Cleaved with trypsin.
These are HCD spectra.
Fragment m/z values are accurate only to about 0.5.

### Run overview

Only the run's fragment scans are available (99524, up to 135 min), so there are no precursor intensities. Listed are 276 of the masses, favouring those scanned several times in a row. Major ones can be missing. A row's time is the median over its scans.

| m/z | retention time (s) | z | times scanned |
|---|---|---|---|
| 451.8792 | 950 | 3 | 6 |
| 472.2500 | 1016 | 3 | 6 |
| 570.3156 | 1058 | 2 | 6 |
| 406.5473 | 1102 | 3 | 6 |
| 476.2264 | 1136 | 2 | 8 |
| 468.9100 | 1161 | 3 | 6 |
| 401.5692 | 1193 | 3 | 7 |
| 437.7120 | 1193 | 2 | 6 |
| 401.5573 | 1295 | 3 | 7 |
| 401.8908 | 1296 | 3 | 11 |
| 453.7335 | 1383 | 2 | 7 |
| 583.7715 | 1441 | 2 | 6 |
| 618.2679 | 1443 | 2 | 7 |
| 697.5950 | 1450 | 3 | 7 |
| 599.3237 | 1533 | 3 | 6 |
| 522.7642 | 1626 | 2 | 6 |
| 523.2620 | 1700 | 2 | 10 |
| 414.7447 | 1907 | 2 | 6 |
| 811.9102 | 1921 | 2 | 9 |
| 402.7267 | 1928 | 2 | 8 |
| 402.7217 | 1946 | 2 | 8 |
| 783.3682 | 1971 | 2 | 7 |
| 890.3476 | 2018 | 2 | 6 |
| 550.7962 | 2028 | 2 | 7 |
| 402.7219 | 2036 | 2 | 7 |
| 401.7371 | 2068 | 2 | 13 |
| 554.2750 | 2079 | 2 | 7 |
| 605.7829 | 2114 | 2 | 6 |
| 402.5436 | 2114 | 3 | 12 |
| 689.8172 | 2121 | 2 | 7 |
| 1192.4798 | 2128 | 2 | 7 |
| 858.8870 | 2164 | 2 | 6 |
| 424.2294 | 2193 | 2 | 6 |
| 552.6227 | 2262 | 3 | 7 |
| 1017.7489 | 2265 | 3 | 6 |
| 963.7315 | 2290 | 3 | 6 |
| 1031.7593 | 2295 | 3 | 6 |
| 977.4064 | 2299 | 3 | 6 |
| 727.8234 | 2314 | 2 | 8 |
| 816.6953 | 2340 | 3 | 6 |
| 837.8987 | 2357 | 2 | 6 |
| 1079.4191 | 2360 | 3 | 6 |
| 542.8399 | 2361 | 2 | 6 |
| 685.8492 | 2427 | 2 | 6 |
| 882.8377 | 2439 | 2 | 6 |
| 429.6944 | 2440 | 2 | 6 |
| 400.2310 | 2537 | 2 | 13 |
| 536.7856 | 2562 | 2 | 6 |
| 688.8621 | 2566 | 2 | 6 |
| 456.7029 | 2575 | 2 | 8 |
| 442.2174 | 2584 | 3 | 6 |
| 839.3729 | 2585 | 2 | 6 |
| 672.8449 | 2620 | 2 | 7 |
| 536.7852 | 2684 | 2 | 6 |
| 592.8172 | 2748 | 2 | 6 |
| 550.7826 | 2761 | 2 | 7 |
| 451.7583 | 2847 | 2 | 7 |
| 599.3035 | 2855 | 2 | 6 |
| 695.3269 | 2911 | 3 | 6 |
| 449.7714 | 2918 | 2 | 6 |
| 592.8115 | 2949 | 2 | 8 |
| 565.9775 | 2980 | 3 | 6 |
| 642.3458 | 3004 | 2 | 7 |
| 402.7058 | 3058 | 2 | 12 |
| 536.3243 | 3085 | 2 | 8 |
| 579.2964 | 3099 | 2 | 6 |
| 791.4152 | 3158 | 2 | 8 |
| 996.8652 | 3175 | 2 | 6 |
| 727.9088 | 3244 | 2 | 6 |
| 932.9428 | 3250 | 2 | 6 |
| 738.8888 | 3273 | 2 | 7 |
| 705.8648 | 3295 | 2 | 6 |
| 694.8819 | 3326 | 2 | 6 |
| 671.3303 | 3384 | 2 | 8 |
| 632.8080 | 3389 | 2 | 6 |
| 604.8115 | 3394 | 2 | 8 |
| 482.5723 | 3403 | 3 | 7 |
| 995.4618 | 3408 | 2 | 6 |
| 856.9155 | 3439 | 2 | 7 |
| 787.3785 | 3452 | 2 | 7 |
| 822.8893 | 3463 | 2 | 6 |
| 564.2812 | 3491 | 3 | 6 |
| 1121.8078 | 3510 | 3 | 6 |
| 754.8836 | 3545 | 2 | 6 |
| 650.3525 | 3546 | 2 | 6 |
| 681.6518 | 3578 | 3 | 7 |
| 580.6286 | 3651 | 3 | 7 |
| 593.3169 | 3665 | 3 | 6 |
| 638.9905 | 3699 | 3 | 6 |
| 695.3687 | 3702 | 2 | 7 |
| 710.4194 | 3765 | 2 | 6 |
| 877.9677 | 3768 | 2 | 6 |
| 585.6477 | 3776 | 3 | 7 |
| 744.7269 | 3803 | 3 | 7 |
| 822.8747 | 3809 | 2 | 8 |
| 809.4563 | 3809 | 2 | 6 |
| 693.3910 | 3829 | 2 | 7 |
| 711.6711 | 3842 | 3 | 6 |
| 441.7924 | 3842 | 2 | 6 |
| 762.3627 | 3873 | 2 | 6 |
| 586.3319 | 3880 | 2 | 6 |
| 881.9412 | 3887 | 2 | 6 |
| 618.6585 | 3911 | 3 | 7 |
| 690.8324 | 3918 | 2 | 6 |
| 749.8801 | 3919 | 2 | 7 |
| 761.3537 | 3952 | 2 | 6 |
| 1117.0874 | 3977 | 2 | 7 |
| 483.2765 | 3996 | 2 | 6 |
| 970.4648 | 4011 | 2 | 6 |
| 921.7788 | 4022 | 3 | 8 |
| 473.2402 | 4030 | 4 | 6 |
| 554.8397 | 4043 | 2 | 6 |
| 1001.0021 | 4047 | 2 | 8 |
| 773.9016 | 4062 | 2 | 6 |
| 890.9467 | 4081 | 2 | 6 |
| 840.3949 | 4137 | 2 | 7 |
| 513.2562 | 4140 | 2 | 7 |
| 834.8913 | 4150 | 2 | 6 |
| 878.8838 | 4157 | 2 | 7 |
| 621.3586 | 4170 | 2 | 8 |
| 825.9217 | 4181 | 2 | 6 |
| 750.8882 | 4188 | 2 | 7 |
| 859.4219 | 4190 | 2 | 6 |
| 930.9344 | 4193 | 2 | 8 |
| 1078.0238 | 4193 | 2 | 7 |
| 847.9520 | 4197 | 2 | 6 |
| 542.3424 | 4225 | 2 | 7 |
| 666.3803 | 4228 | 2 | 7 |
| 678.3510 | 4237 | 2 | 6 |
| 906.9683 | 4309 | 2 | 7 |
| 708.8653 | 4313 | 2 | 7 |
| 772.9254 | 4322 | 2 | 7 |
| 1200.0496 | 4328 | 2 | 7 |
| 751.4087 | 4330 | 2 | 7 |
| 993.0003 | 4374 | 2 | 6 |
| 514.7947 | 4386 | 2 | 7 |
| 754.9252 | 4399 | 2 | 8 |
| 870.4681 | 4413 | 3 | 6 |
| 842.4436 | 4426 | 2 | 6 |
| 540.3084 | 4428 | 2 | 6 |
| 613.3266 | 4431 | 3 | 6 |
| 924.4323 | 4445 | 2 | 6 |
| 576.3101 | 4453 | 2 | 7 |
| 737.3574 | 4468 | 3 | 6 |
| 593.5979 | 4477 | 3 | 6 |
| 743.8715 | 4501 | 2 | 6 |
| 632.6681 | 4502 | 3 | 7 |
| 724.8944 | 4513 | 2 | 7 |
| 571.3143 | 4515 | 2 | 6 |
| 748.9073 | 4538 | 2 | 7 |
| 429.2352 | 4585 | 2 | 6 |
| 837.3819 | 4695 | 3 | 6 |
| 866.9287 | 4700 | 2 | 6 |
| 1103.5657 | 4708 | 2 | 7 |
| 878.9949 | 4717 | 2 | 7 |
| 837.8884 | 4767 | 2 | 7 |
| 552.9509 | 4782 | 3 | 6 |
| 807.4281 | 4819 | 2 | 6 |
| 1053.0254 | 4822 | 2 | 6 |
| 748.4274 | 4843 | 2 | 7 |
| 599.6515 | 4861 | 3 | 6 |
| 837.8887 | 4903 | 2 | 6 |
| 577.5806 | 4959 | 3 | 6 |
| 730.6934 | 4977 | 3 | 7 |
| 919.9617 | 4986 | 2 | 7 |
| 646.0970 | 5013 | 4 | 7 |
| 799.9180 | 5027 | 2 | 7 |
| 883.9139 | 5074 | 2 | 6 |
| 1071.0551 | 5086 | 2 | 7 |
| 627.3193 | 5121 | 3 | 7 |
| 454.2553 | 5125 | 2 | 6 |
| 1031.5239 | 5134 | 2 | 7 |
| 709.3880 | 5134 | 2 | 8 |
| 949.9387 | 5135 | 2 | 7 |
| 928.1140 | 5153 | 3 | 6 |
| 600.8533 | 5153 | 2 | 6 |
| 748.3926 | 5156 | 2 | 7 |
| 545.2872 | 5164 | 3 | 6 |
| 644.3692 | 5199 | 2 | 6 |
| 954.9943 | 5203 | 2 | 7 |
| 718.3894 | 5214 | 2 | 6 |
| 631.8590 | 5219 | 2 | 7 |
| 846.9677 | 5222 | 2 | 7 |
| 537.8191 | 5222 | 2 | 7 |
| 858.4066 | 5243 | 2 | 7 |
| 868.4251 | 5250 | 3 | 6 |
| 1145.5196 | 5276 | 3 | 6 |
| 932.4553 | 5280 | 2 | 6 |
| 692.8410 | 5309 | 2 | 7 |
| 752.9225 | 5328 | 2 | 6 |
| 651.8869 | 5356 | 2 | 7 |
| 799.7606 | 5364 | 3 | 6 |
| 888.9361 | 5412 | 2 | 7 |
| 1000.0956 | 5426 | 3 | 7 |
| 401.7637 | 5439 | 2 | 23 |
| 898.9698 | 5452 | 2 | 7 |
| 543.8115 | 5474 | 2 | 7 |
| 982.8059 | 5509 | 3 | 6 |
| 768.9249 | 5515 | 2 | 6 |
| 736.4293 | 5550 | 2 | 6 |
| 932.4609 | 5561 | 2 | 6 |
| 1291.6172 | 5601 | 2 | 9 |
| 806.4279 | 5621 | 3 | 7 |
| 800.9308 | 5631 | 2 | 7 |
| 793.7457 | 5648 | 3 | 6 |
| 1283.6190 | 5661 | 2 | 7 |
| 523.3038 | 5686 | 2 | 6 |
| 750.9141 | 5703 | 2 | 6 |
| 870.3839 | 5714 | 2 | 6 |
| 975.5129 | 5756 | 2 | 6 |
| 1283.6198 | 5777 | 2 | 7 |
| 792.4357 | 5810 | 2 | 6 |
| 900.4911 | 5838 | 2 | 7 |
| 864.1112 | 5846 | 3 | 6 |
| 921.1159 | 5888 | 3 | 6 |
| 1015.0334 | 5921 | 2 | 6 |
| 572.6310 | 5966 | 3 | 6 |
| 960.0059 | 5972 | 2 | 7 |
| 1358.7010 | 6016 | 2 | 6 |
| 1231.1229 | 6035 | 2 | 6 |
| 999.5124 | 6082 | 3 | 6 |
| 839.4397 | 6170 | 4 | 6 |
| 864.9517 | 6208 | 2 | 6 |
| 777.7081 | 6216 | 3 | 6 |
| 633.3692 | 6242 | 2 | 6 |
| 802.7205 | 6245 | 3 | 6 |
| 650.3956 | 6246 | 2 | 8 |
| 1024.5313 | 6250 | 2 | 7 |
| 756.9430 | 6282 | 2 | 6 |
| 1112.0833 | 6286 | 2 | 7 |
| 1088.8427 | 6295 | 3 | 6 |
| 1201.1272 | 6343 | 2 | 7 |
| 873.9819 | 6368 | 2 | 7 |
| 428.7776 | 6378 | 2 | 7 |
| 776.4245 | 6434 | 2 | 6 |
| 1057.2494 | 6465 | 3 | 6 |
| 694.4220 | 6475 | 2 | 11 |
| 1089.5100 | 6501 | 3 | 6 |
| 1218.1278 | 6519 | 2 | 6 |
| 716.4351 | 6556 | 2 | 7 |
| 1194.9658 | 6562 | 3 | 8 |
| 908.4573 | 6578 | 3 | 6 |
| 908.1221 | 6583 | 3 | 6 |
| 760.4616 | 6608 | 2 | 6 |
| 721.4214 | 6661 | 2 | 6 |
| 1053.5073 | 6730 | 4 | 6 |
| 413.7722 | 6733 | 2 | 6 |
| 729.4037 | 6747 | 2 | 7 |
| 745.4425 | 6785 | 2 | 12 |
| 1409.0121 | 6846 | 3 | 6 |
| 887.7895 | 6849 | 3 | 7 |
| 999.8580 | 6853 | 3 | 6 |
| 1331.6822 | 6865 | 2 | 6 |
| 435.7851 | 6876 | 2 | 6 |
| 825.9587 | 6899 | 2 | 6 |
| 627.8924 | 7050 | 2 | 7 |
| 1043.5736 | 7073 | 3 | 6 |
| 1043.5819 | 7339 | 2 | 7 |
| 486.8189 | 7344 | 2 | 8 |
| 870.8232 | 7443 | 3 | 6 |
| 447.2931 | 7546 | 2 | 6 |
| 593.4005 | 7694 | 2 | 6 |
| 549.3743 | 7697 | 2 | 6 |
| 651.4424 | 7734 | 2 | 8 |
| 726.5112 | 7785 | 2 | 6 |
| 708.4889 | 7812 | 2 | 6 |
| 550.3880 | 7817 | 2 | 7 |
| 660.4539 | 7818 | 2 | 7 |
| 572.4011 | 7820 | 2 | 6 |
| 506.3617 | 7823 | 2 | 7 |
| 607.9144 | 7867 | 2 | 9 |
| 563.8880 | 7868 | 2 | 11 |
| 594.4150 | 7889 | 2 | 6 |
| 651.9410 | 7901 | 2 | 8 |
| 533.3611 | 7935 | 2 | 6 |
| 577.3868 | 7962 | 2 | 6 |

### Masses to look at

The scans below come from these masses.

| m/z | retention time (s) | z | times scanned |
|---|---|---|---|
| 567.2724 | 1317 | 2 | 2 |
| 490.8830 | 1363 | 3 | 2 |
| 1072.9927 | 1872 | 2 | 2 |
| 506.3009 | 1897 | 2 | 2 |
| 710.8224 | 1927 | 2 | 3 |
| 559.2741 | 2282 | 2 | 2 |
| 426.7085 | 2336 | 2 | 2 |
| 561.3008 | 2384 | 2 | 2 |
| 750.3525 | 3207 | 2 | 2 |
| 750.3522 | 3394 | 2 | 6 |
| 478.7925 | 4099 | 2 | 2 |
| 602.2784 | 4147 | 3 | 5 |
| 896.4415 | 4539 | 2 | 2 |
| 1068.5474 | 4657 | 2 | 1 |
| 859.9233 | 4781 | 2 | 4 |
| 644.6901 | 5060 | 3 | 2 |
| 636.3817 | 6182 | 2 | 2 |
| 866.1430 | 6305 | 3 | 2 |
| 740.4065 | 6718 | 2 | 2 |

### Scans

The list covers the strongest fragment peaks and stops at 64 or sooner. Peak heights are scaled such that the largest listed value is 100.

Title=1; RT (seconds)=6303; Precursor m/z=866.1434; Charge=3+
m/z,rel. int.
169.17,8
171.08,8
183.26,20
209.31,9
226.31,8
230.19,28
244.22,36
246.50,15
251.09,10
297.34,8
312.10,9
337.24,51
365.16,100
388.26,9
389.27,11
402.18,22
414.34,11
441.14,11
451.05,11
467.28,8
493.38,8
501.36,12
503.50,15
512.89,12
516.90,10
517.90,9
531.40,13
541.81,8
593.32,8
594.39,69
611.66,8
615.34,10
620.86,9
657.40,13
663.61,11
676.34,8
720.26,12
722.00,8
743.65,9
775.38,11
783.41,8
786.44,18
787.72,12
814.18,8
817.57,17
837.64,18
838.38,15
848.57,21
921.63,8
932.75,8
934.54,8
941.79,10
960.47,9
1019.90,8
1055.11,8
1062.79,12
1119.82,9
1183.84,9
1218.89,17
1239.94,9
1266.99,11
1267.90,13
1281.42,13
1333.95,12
Fragment matches: y2 (244.22); y9++ (414.34); y5 (501.36); y7 (657.40); b7 (837.64); b8 (934.54); b10 (1062.79)
Candidate: LRVEPLEPGAGFIFENAVVGGTVPK - very likely, 90%

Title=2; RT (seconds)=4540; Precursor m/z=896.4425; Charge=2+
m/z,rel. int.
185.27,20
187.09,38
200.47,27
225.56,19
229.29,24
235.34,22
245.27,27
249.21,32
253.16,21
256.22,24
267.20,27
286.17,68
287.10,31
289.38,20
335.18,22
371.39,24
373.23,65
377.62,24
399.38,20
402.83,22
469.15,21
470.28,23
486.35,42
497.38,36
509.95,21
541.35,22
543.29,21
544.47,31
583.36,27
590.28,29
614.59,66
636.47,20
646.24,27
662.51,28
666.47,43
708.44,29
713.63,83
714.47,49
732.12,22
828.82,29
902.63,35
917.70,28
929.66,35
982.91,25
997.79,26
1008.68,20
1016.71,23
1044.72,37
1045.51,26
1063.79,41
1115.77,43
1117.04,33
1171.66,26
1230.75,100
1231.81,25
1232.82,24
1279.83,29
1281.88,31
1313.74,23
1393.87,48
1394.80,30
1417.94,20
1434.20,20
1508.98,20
Fragment matches: b2 (187.09); b3 (286.17); a4 (371.39); y3 (373.23); b4 (399.38); y4 (486.35); b5-H2O (544.47); y5 (614.59); y6 (713.63); y6 M+1 (714.47); y7 (828.82); y8 (929.66); y9 (1044.72); y10 (1115.77); y11 (1230.75); y11 M+1 (1231.81); y12 (1393.87); y12 M+1 (1394.80)
Candidate: GEVLYDADTDVQLPTR - near certain, 99%

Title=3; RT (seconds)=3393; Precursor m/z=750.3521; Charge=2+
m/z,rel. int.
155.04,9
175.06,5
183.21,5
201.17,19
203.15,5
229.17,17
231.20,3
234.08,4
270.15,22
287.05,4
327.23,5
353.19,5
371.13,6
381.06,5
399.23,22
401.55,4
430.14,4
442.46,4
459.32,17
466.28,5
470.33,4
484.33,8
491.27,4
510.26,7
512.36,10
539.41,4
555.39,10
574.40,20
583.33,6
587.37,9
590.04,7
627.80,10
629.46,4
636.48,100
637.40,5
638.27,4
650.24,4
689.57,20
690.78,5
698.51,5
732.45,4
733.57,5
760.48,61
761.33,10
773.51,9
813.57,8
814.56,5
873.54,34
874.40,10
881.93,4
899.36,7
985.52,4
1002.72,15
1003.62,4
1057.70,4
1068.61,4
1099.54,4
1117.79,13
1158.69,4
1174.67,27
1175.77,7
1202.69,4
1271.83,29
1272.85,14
Fragment matches: y1 (175.06); a2 (201.17); b2 (229.17); y4-NH3 (442.46); y4 (459.32); a5 (470.33); y5 (574.40); y12++ (636.48); y6 (689.57); y7 (760.48); y7 M+1 (761.33); y8 (873.54); y8 M+1 (874.40); y9-NH3 (985.52); y9 (1002.72); y9 M+1 (1003.62); y10-H2O (1099.54); y10 (1117.79); y11 (1174.67); y11 M+1 (1175.77); y12 (1271.83); y12 M+1 (1272.85)
Candidate: VEPGDELADDGNLR - near certain, 99%

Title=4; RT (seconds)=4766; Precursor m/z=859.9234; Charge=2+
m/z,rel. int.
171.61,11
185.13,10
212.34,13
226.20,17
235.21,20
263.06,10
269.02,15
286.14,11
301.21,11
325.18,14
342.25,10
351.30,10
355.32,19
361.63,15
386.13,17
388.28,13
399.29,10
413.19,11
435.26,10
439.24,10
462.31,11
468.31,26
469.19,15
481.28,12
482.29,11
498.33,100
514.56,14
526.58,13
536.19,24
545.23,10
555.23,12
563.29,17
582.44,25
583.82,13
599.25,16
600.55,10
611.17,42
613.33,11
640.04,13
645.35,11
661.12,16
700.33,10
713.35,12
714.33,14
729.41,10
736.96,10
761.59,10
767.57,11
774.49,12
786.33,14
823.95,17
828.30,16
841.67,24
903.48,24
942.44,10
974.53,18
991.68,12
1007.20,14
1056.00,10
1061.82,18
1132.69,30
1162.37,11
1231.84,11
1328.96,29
Fragment matches: a2 (235.21); b2 (263.06); y2-H2O (286.14); y4-NH3 (481.28); y4 (498.33); y5 (611.17); y6 (774.49); y7 (903.48); y8 (974.53); y10 (1132.69); y11 (1231.84)
Candidate: DFAGPVASAEYLPPER - near certain, 99%

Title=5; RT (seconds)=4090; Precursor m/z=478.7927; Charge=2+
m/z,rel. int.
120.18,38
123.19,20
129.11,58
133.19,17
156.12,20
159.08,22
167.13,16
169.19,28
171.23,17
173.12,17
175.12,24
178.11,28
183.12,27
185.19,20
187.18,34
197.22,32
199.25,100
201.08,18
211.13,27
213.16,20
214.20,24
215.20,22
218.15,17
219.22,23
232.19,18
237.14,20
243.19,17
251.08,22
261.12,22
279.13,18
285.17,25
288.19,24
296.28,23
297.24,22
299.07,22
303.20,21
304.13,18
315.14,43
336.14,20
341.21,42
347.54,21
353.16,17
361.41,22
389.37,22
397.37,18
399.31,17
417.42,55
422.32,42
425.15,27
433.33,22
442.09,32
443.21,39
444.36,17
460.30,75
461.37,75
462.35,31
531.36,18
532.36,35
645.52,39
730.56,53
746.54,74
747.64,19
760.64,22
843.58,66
Fragment matches: nothing assigned
Candidate: unassigned

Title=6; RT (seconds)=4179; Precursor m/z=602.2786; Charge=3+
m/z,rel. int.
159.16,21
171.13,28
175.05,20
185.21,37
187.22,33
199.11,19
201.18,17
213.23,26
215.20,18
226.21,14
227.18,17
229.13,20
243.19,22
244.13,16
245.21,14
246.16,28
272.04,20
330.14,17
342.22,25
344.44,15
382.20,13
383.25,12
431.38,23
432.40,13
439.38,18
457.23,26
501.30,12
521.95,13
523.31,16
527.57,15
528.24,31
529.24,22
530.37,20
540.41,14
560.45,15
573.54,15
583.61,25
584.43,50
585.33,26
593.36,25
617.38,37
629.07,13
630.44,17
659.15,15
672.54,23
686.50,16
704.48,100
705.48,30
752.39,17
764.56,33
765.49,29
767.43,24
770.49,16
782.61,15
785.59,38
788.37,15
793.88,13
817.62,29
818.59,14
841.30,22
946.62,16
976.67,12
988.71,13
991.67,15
Fragment matches: b2-H2O (213.23); y2 (246.16); b3-H2O (342.22); y4 (431.38); b4-H2O (457.23); b5-H2O (528.24); y5 (560.45); y6 (617.38); y12++ (630.44); y7 (704.48); y7 M+1 (705.48); b7-H2O (770.49); y8 (817.62); y8 M+1 (818.59); y9 (946.62)
Candidate: ETEDALEAEISGENAAR - near certain, 99%

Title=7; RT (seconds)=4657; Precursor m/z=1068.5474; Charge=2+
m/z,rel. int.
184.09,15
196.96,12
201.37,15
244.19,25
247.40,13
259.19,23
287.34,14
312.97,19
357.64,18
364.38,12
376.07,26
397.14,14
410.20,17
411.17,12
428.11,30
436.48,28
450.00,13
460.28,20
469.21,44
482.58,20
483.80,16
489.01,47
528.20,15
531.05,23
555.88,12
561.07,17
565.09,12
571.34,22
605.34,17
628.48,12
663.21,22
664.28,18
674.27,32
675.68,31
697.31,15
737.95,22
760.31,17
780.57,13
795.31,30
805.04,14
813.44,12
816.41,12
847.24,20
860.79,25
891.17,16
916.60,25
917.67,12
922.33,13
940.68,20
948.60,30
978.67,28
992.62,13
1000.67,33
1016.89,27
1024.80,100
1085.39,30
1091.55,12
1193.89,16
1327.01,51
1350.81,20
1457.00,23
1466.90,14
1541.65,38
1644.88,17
Fragment matches: nothing assigned
Candidate: no confident match

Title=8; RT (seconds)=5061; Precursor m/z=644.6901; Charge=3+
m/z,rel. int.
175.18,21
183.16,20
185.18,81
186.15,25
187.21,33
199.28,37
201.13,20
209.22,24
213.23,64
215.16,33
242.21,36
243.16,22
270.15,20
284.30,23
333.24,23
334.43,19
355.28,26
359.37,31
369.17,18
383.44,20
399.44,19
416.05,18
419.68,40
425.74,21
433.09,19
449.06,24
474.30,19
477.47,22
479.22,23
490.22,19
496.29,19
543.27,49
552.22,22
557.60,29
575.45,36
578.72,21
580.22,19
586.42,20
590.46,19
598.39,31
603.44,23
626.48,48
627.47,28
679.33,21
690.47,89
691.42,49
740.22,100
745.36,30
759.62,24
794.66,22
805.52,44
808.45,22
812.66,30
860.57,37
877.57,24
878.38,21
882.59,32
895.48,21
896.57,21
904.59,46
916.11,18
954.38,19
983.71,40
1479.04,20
Fragment matches: y1 (175.18); a2 (185.18); b2 (213.23); y11+++ (399.44); y4 (490.22); b6-H2O (590.46); y11++ (598.39); y5 (603.44); y14++ (740.22); y7 (745.36); y16++ (860.57); y8 (882.59); y9 (983.71); y14 (1479.04)
Candidate: VILQPGELVTHAALDEAR - near certain, 99%

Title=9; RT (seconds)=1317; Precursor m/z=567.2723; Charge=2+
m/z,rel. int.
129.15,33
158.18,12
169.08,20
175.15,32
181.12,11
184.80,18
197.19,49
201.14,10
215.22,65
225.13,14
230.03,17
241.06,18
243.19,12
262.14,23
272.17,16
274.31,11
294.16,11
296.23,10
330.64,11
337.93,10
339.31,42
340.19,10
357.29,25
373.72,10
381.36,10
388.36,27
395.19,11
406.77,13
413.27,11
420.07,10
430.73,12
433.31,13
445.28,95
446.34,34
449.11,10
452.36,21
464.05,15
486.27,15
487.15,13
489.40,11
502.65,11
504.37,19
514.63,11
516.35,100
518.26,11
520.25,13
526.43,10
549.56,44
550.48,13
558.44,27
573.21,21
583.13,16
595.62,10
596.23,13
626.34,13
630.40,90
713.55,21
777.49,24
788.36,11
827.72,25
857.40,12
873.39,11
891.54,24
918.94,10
Fragment matches: y1-NH3 (158.18); y1 (175.15); a2 (215.22); b2-H2O (225.13); b2 (243.19); y2 (274.31); b3-H2O (339.31); b3 (357.29); y3 (388.36); y4 (445.28); y4 M+1 (446.34); b4-H2O (486.27); b4 (504.37); y5 (516.35); precursor-H2O++ (558.44); y6 (630.40); y7 (777.49); y8 (891.54)
Candidate: ELNM(+15.99)NAGNVR - near certain, 99%

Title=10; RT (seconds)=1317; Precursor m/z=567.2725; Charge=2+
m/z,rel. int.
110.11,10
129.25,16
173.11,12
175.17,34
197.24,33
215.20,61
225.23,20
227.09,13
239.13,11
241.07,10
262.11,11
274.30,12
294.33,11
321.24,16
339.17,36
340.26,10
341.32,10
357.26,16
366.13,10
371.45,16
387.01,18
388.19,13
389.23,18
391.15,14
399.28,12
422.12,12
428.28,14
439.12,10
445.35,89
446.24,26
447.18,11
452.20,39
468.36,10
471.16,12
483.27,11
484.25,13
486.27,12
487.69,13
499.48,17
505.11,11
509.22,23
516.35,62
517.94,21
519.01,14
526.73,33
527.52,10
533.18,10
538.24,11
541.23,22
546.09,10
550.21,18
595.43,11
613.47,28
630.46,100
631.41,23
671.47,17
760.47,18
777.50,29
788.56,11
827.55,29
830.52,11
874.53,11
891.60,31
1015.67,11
The same precursor as scan 9 and at about the same time. Shared peaks include scan 9's b3, y1, y2, y4, y5, y6, y7 and y8.
Fragment matches: y1 (175.17); a2 (215.20); b2-H2O (225.23); y2 (274.30); b3-H2O (339.17); b3 (357.26); y4-NH3 (428.28); y4 (445.35); y4 M+1 (446.24); b4-H2O (486.27); y5 (516.35); y6 (630.46); y6 M+1 (631.41); b6-H2O (671.47); y7-NH3 (760.47); y7 (777.50); y8-NH3 (874.53); y8 (891.60)
Candidate: ELNM(+15.99)NAGNVR - near certain, 99%

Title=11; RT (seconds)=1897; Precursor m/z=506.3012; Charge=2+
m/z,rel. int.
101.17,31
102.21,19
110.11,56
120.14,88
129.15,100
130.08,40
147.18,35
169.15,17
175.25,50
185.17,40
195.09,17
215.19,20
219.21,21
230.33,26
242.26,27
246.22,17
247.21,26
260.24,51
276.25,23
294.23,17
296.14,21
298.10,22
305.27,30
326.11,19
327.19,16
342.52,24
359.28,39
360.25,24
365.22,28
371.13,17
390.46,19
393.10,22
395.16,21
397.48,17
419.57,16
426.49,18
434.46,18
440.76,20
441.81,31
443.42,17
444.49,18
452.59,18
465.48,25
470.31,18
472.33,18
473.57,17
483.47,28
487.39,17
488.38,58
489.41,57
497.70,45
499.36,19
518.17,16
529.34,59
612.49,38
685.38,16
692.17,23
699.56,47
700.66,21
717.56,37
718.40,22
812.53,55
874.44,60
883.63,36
Fragment matches: a1 (101.17); y1 (175.25); b5-H2O (465.48); b5 (483.47); precursor-H2O++ (497.70); y5 (529.34); y7 (699.56); y7 M+1 (700.66); y8 (812.53); y9 (883.63)
Candidate: KALGLPAADR - near certain, 98%

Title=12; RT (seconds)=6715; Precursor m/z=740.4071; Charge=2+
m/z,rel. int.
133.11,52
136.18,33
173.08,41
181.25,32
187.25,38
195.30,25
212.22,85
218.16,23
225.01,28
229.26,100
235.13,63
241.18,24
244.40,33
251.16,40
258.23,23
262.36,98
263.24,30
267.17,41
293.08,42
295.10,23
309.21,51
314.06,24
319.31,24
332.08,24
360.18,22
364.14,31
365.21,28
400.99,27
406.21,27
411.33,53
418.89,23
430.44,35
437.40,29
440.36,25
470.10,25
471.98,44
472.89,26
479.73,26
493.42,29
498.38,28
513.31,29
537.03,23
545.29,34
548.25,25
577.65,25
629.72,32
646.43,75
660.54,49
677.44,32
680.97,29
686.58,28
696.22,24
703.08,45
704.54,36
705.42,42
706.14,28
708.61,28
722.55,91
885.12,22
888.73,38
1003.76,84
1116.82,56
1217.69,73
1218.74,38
Fragment matches: Y immonium (136.18); a2 (235.13); y2 (262.36); b3 (364.14); y5 (545.29); y6 (646.43); y8 (888.73); y9 (1003.76); y10 (1116.82); y11 (1217.69)
Candidate: VYTLDELTGLLSR - near certain, 99%

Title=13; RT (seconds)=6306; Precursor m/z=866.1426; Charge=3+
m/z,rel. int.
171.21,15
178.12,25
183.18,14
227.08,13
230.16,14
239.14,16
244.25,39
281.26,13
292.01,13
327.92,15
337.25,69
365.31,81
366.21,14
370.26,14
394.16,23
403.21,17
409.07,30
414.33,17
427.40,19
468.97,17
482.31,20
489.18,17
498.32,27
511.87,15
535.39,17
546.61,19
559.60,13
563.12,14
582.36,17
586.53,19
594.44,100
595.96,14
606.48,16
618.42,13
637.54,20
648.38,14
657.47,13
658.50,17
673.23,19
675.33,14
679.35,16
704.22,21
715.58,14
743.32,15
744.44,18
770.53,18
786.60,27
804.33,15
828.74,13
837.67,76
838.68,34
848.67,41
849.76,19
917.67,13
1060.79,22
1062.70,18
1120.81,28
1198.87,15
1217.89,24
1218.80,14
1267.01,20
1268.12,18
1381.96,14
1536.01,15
The same precursor as scan 1 and at about the same time. The peaks in common include that scan's b7, b10, y2, y7 and y9++.
Fragment matches: y2 (244.25); y9++ (414.33); y4-NH3 (427.40); b4 (498.32); y7 (657.47); b15++ or y24+++ (828.74); b7 (837.67); b7 M+1 (838.68); b8-NH3 (917.67); b10 (1062.70); y12 (1217.89); y12 M+1 (1218.80); b12 (1267.01); b12 M+1 (1268.12)
Candidate: LRVEPLEPGAGFIFENAVVGGTVPK - very likely, 90%

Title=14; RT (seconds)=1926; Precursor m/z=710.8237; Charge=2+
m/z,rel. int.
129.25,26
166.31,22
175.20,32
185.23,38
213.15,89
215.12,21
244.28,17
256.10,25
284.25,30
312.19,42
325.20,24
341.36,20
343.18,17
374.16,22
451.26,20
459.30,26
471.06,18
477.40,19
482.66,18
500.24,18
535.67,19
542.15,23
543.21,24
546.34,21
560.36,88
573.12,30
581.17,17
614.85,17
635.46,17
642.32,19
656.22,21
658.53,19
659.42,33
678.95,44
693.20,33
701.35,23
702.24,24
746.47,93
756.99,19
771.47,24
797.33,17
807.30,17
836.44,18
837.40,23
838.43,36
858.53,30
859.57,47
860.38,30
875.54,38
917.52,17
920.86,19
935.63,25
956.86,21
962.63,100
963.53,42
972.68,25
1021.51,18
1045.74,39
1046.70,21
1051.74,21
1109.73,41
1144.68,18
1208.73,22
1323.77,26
Fragment matches: y1 (175.20); a2 (185.23); b2 (213.15); a3 (284.25); b3 (312.19); y4 or y8++ (374.16); b4 (459.30); b5 (546.34); y6 (560.36); y7 (659.42); y8 (746.47); y9 (875.54); y10 (962.63); y10 M+1 (963.53); y11 (1109.73); y12 (1208.73); y13 (1323.77)
Candidate: PDVM(+15.99)SESVGEGAAR - near certain, 99%

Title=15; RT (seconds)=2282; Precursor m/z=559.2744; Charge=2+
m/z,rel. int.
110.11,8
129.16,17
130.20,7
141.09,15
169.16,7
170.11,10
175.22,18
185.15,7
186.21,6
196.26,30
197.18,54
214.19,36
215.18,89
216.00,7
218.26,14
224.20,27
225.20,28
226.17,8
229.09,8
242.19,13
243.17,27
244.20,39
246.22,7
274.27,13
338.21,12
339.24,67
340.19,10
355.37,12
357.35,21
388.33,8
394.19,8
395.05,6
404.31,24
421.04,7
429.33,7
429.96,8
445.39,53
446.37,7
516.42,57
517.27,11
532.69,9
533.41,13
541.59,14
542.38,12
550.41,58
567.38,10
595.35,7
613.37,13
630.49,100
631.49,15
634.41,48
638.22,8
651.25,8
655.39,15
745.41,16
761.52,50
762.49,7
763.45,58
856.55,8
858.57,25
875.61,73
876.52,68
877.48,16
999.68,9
Compared with scan 9, the neutral mass is about 16.00 Da lighter. Recurring here: scan 9's b2, b3, y1, y2, y3, y4, y5 and y6. Shifted by that mass: scan 9's y7 to 761.52, y8 to 875.61.
Fragment matches: y1 (175.22); a2 (215.18); b2-H2O (225.20); b2 (243.17); y2 (274.27); b3-H2O (339.24); b3 (357.35); y3 (388.33); y4 (445.39); y4 M+1 (446.37); y5 (516.42); y5 M+1 (517.27); precursor-H2O++ (550.41); y6 (630.49); y6 M+1 (631.49); b6-H2O (655.39); y7 (761.52); y7 M+1 (762.49); y8-NH3 (858.57); y8 (875.61)
Candidate: ELNMNAGNVR - near certain, 99%

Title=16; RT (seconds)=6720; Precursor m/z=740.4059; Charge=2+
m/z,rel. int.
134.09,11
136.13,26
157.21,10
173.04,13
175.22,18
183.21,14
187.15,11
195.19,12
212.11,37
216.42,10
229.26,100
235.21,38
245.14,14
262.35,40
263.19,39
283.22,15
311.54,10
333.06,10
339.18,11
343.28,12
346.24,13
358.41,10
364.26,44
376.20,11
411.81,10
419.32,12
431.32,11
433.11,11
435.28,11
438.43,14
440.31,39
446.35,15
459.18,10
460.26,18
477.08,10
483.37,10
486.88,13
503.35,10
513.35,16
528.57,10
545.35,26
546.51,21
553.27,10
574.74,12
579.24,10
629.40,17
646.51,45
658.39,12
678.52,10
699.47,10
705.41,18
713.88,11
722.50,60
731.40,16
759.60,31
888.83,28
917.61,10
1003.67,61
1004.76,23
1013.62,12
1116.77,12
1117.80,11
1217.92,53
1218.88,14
The same precursor as scan 12 and at about the same time. Shared peaks include scan 12's b3, y2, y5, y6, y9, y10 and y11.
Fragment matches: Y immonium (136.13); y1-H2O (157.21); y1 (175.22); a2 (235.21); b2-H2O or y2-NH3 (245.14); y2 (262.35); b3-H2O (346.24); b3 (364.26); y5 (545.35); y6 (646.51); precursor-H2O++ (731.40); y7 (759.60); b8-H2O (917.61); y9 (1003.67); y9 M+1 (1004.76); y10 (1116.77); y10 M+1 (1117.80); y11 (1217.92); y11 M+1 (1218.88)
Candidate: VYTLDELTGLLSR - near certain, 99%

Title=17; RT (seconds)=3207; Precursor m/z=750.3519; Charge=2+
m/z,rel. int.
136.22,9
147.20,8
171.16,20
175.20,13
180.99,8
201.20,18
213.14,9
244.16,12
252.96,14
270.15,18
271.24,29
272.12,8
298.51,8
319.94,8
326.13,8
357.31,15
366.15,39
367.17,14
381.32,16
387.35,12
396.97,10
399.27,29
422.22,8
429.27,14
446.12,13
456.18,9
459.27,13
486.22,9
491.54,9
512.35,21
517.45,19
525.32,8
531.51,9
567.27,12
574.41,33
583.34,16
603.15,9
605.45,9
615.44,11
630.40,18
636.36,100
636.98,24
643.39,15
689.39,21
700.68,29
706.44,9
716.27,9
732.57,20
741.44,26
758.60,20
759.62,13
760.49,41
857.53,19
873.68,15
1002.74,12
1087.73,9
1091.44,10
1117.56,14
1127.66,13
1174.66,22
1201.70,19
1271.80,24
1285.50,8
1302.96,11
The same precursor as scan 3, but 3 min earlier. Recurring here: that scan's y6, y7, y8, y9, y10, y11, y12 and y12++.
Fragment matches: y1 (175.20); a2 (201.20); y2-NH3 (271.24); y4 (459.27); y5 (574.41); y12++ (636.36); y6 (689.39); precursor-H2O++ (741.44); y7 (760.49); y8 (873.68); y9 (1002.74); y10 (1117.56); y11 (1174.66); y12 (1271.80)
Candidate: VEPGDELADDGNLR - near certain, 99%

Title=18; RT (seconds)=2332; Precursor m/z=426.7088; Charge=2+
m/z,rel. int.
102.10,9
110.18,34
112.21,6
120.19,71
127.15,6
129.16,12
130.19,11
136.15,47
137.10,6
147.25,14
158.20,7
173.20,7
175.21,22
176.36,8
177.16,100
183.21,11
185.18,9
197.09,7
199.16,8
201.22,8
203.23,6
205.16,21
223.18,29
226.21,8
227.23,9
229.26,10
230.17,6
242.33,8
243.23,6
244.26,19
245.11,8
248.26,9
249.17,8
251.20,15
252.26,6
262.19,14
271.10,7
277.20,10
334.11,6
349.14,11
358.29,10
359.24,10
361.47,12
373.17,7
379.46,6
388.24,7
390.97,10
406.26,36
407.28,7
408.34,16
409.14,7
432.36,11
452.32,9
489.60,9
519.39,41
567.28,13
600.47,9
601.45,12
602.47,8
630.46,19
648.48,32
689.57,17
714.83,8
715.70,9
Fragment matches: F immonium (120.19); y1-H2O (129.16); y1 (147.25); a2 (177.16); b2 (205.16); y2 (262.19); b3 (334.11); y3 (349.14); y4-H2O (388.24); y4 (406.26); y4 M+1 (407.28); y5 (519.39); y6 (648.48)
Candidate: GFELGSDK - near certain, 99%

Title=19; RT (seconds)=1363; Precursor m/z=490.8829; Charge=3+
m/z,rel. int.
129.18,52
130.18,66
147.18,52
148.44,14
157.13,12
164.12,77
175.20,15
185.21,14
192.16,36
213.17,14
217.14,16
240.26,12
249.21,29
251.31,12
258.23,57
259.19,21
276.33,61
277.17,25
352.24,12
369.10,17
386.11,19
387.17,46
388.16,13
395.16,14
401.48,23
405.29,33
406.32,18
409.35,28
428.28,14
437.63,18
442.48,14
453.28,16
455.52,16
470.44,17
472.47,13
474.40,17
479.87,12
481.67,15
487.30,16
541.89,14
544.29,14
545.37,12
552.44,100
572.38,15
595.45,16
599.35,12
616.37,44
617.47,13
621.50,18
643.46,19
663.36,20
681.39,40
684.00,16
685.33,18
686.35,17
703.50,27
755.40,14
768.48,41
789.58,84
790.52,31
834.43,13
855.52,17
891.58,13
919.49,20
Fragment matches: y1-H2O (129.18); y1 (147.18); b2-NH3 (213.17); y2 (276.33); b6++ (352.24); y3 (405.29); y7++ (428.28); b4 (487.30); y4 (552.44); b5-NH3 (599.35); b5 (616.37); b5 M+1 (617.47); y10++ (621.50); y5 (681.39); b6 (703.50); y6 (768.48); y7 (855.52); b8 (919.49)
Candidate: NDRTESSEFEEK - near certain, 99%

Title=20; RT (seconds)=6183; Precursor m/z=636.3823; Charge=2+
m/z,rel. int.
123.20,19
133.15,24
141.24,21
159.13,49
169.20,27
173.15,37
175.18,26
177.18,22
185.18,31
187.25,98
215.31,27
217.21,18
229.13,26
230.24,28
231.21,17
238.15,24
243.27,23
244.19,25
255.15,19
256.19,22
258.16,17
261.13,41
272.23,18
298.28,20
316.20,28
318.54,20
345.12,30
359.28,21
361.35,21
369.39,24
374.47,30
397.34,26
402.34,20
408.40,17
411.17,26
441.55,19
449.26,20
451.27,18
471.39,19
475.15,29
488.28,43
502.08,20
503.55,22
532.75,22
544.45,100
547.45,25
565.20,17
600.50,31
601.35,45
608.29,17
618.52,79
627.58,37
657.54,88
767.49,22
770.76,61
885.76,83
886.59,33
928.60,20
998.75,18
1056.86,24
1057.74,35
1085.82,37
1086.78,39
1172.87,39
Fragment matches: a2 (159.13); b2-H2O (169.20); b2 (187.25); y2-H2O (243.27); b3-H2O (256.19); y2 (261.13); a4 (359.28); b4-H2O (369.39); y3 (374.47); y5 (544.45); precursor-H2O++ (627.58); y6 (657.54); b8-H2O (767.49); y7 (770.76); y8 (885.76); y8 M+1 (886.59); y9 (998.75); y10 (1085.82); y11 (1172.87)
Candidate: VSSLDLIGLLNK - near certain, 99%

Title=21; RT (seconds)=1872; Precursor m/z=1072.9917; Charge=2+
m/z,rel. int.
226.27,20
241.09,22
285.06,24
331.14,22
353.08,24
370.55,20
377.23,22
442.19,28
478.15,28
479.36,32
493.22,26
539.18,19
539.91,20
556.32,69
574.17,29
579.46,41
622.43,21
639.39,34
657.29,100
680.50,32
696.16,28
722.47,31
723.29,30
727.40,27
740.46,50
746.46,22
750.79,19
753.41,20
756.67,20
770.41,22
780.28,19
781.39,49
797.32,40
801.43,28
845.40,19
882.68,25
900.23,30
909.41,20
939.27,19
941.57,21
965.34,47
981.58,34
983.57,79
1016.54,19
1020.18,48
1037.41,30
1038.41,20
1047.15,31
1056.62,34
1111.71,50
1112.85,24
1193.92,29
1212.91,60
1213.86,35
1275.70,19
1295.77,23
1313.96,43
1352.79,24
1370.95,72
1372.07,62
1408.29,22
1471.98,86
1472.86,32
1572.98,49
Fragment matches: b2-H2O (226.27); y3 (377.23); b4-NH3 (442.19); b5-NH3 or y10++ (556.32); y5 (579.46); b6-NH3 or y12++ (657.29); y6 (680.50); y7 (781.39); y8 (882.68); y9 (983.57); b10-H2O (1016.54); y10 (1111.71); y10 M+1 (1112.85); y11 (1212.91); y11 M+1 (1213.86); y12-H2O (1295.77); y12 (1313.96); y13-H2O (1352.79); y13 (1370.95); y13 M+1 (1372.07); y14 (1471.98); y14 M+1 (1472.86); y15 (1572.98)
Candidate: QDTNNTTGTTQTTTTTTTEK - near certain, 99%

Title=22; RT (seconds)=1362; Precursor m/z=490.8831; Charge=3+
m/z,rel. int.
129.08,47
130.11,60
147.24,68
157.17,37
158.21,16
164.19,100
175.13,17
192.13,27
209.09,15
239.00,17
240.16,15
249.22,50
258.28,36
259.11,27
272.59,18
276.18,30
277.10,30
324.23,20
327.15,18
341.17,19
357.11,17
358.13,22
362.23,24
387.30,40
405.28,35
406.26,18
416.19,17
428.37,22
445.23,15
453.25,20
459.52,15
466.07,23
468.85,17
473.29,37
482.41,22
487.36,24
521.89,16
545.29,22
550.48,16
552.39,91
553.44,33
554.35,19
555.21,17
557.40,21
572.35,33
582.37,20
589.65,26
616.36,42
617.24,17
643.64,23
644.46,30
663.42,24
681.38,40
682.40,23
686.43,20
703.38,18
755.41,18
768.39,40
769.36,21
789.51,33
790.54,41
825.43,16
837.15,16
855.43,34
The same precursor as scan 19 and at about the same time. The peaks in common include scan 19's y1, y2, y3, y4, y5, y6, y7 and y7++.
Fragment matches: y1-H2O (129.08); y1 (147.24); y2 (276.18); y3 (405.28); y7++ (428.37); b4 (487.36); y4 (552.39); y4 M+1 (553.44); b5 (616.36); b5 M+1 (617.24); y5 (681.38); y5 M+1 (682.40); b6 (703.38); y6 (768.39); y6 M+1 (769.36); b7 (790.54); y7 (855.43)
Candidate: NDRTESSEFEEK - near certain, 99%

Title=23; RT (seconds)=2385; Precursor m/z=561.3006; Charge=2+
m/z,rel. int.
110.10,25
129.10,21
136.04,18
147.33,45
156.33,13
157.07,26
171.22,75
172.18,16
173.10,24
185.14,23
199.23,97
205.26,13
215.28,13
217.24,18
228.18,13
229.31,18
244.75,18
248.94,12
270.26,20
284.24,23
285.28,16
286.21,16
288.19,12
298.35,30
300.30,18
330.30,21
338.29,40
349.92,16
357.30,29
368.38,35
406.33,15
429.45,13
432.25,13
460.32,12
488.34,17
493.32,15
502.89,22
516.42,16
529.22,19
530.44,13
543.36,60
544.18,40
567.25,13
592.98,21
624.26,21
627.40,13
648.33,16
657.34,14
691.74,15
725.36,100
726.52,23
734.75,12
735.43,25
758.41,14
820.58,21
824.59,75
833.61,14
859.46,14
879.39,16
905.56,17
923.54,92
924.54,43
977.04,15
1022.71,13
Fragment matches: Y immonium (136.04); a2 (171.22); b2 (199.23); a3 (270.26); b3 (298.35); y2 (338.29); y4 (567.25); y5 (624.26); y6 (725.36); y6 M+1 (726.52); y7 (824.59); y8-H2O (905.56); y8 (923.54); y8 M+1 (924.54); y9 (1022.71)
Candidate: VVVVTGNDYR - near certain, 99%

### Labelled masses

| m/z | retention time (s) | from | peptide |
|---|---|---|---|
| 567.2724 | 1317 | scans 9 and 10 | ELNM(+15.99)NAGNVR |
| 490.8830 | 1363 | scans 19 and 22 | NDRTESSEFEEK |
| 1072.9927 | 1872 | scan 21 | QDTNNTTGTTQTTTTTTTEK |
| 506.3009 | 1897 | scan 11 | KALGLPAADR |
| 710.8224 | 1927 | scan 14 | PDVM(+15.99)SESVGEGAAR |
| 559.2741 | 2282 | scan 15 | ELNMNAGNVR |
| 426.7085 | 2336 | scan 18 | GFELGSDK |
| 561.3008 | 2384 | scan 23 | VVVVTGNDYR |
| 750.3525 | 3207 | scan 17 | VEPGDELADDGNLR |
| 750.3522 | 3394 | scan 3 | VEPGDELADDGNLR |
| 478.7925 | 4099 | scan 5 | no label |
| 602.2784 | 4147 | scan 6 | ETEDALEAEISGENAAR |
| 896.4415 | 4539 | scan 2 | GEVLYDADTDVQLPTR |
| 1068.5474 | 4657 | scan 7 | no label |
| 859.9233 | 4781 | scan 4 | DFAGPVASAEYLPPER |
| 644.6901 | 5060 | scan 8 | VILQPGELVTHAALDEAR |
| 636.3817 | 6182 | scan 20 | VSSLDLIGLLNK |
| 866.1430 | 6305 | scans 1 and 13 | LRVEPLEPGAGFIFENAVVGGTVPK |
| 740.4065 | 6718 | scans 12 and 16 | VYTLDELTGLLSR |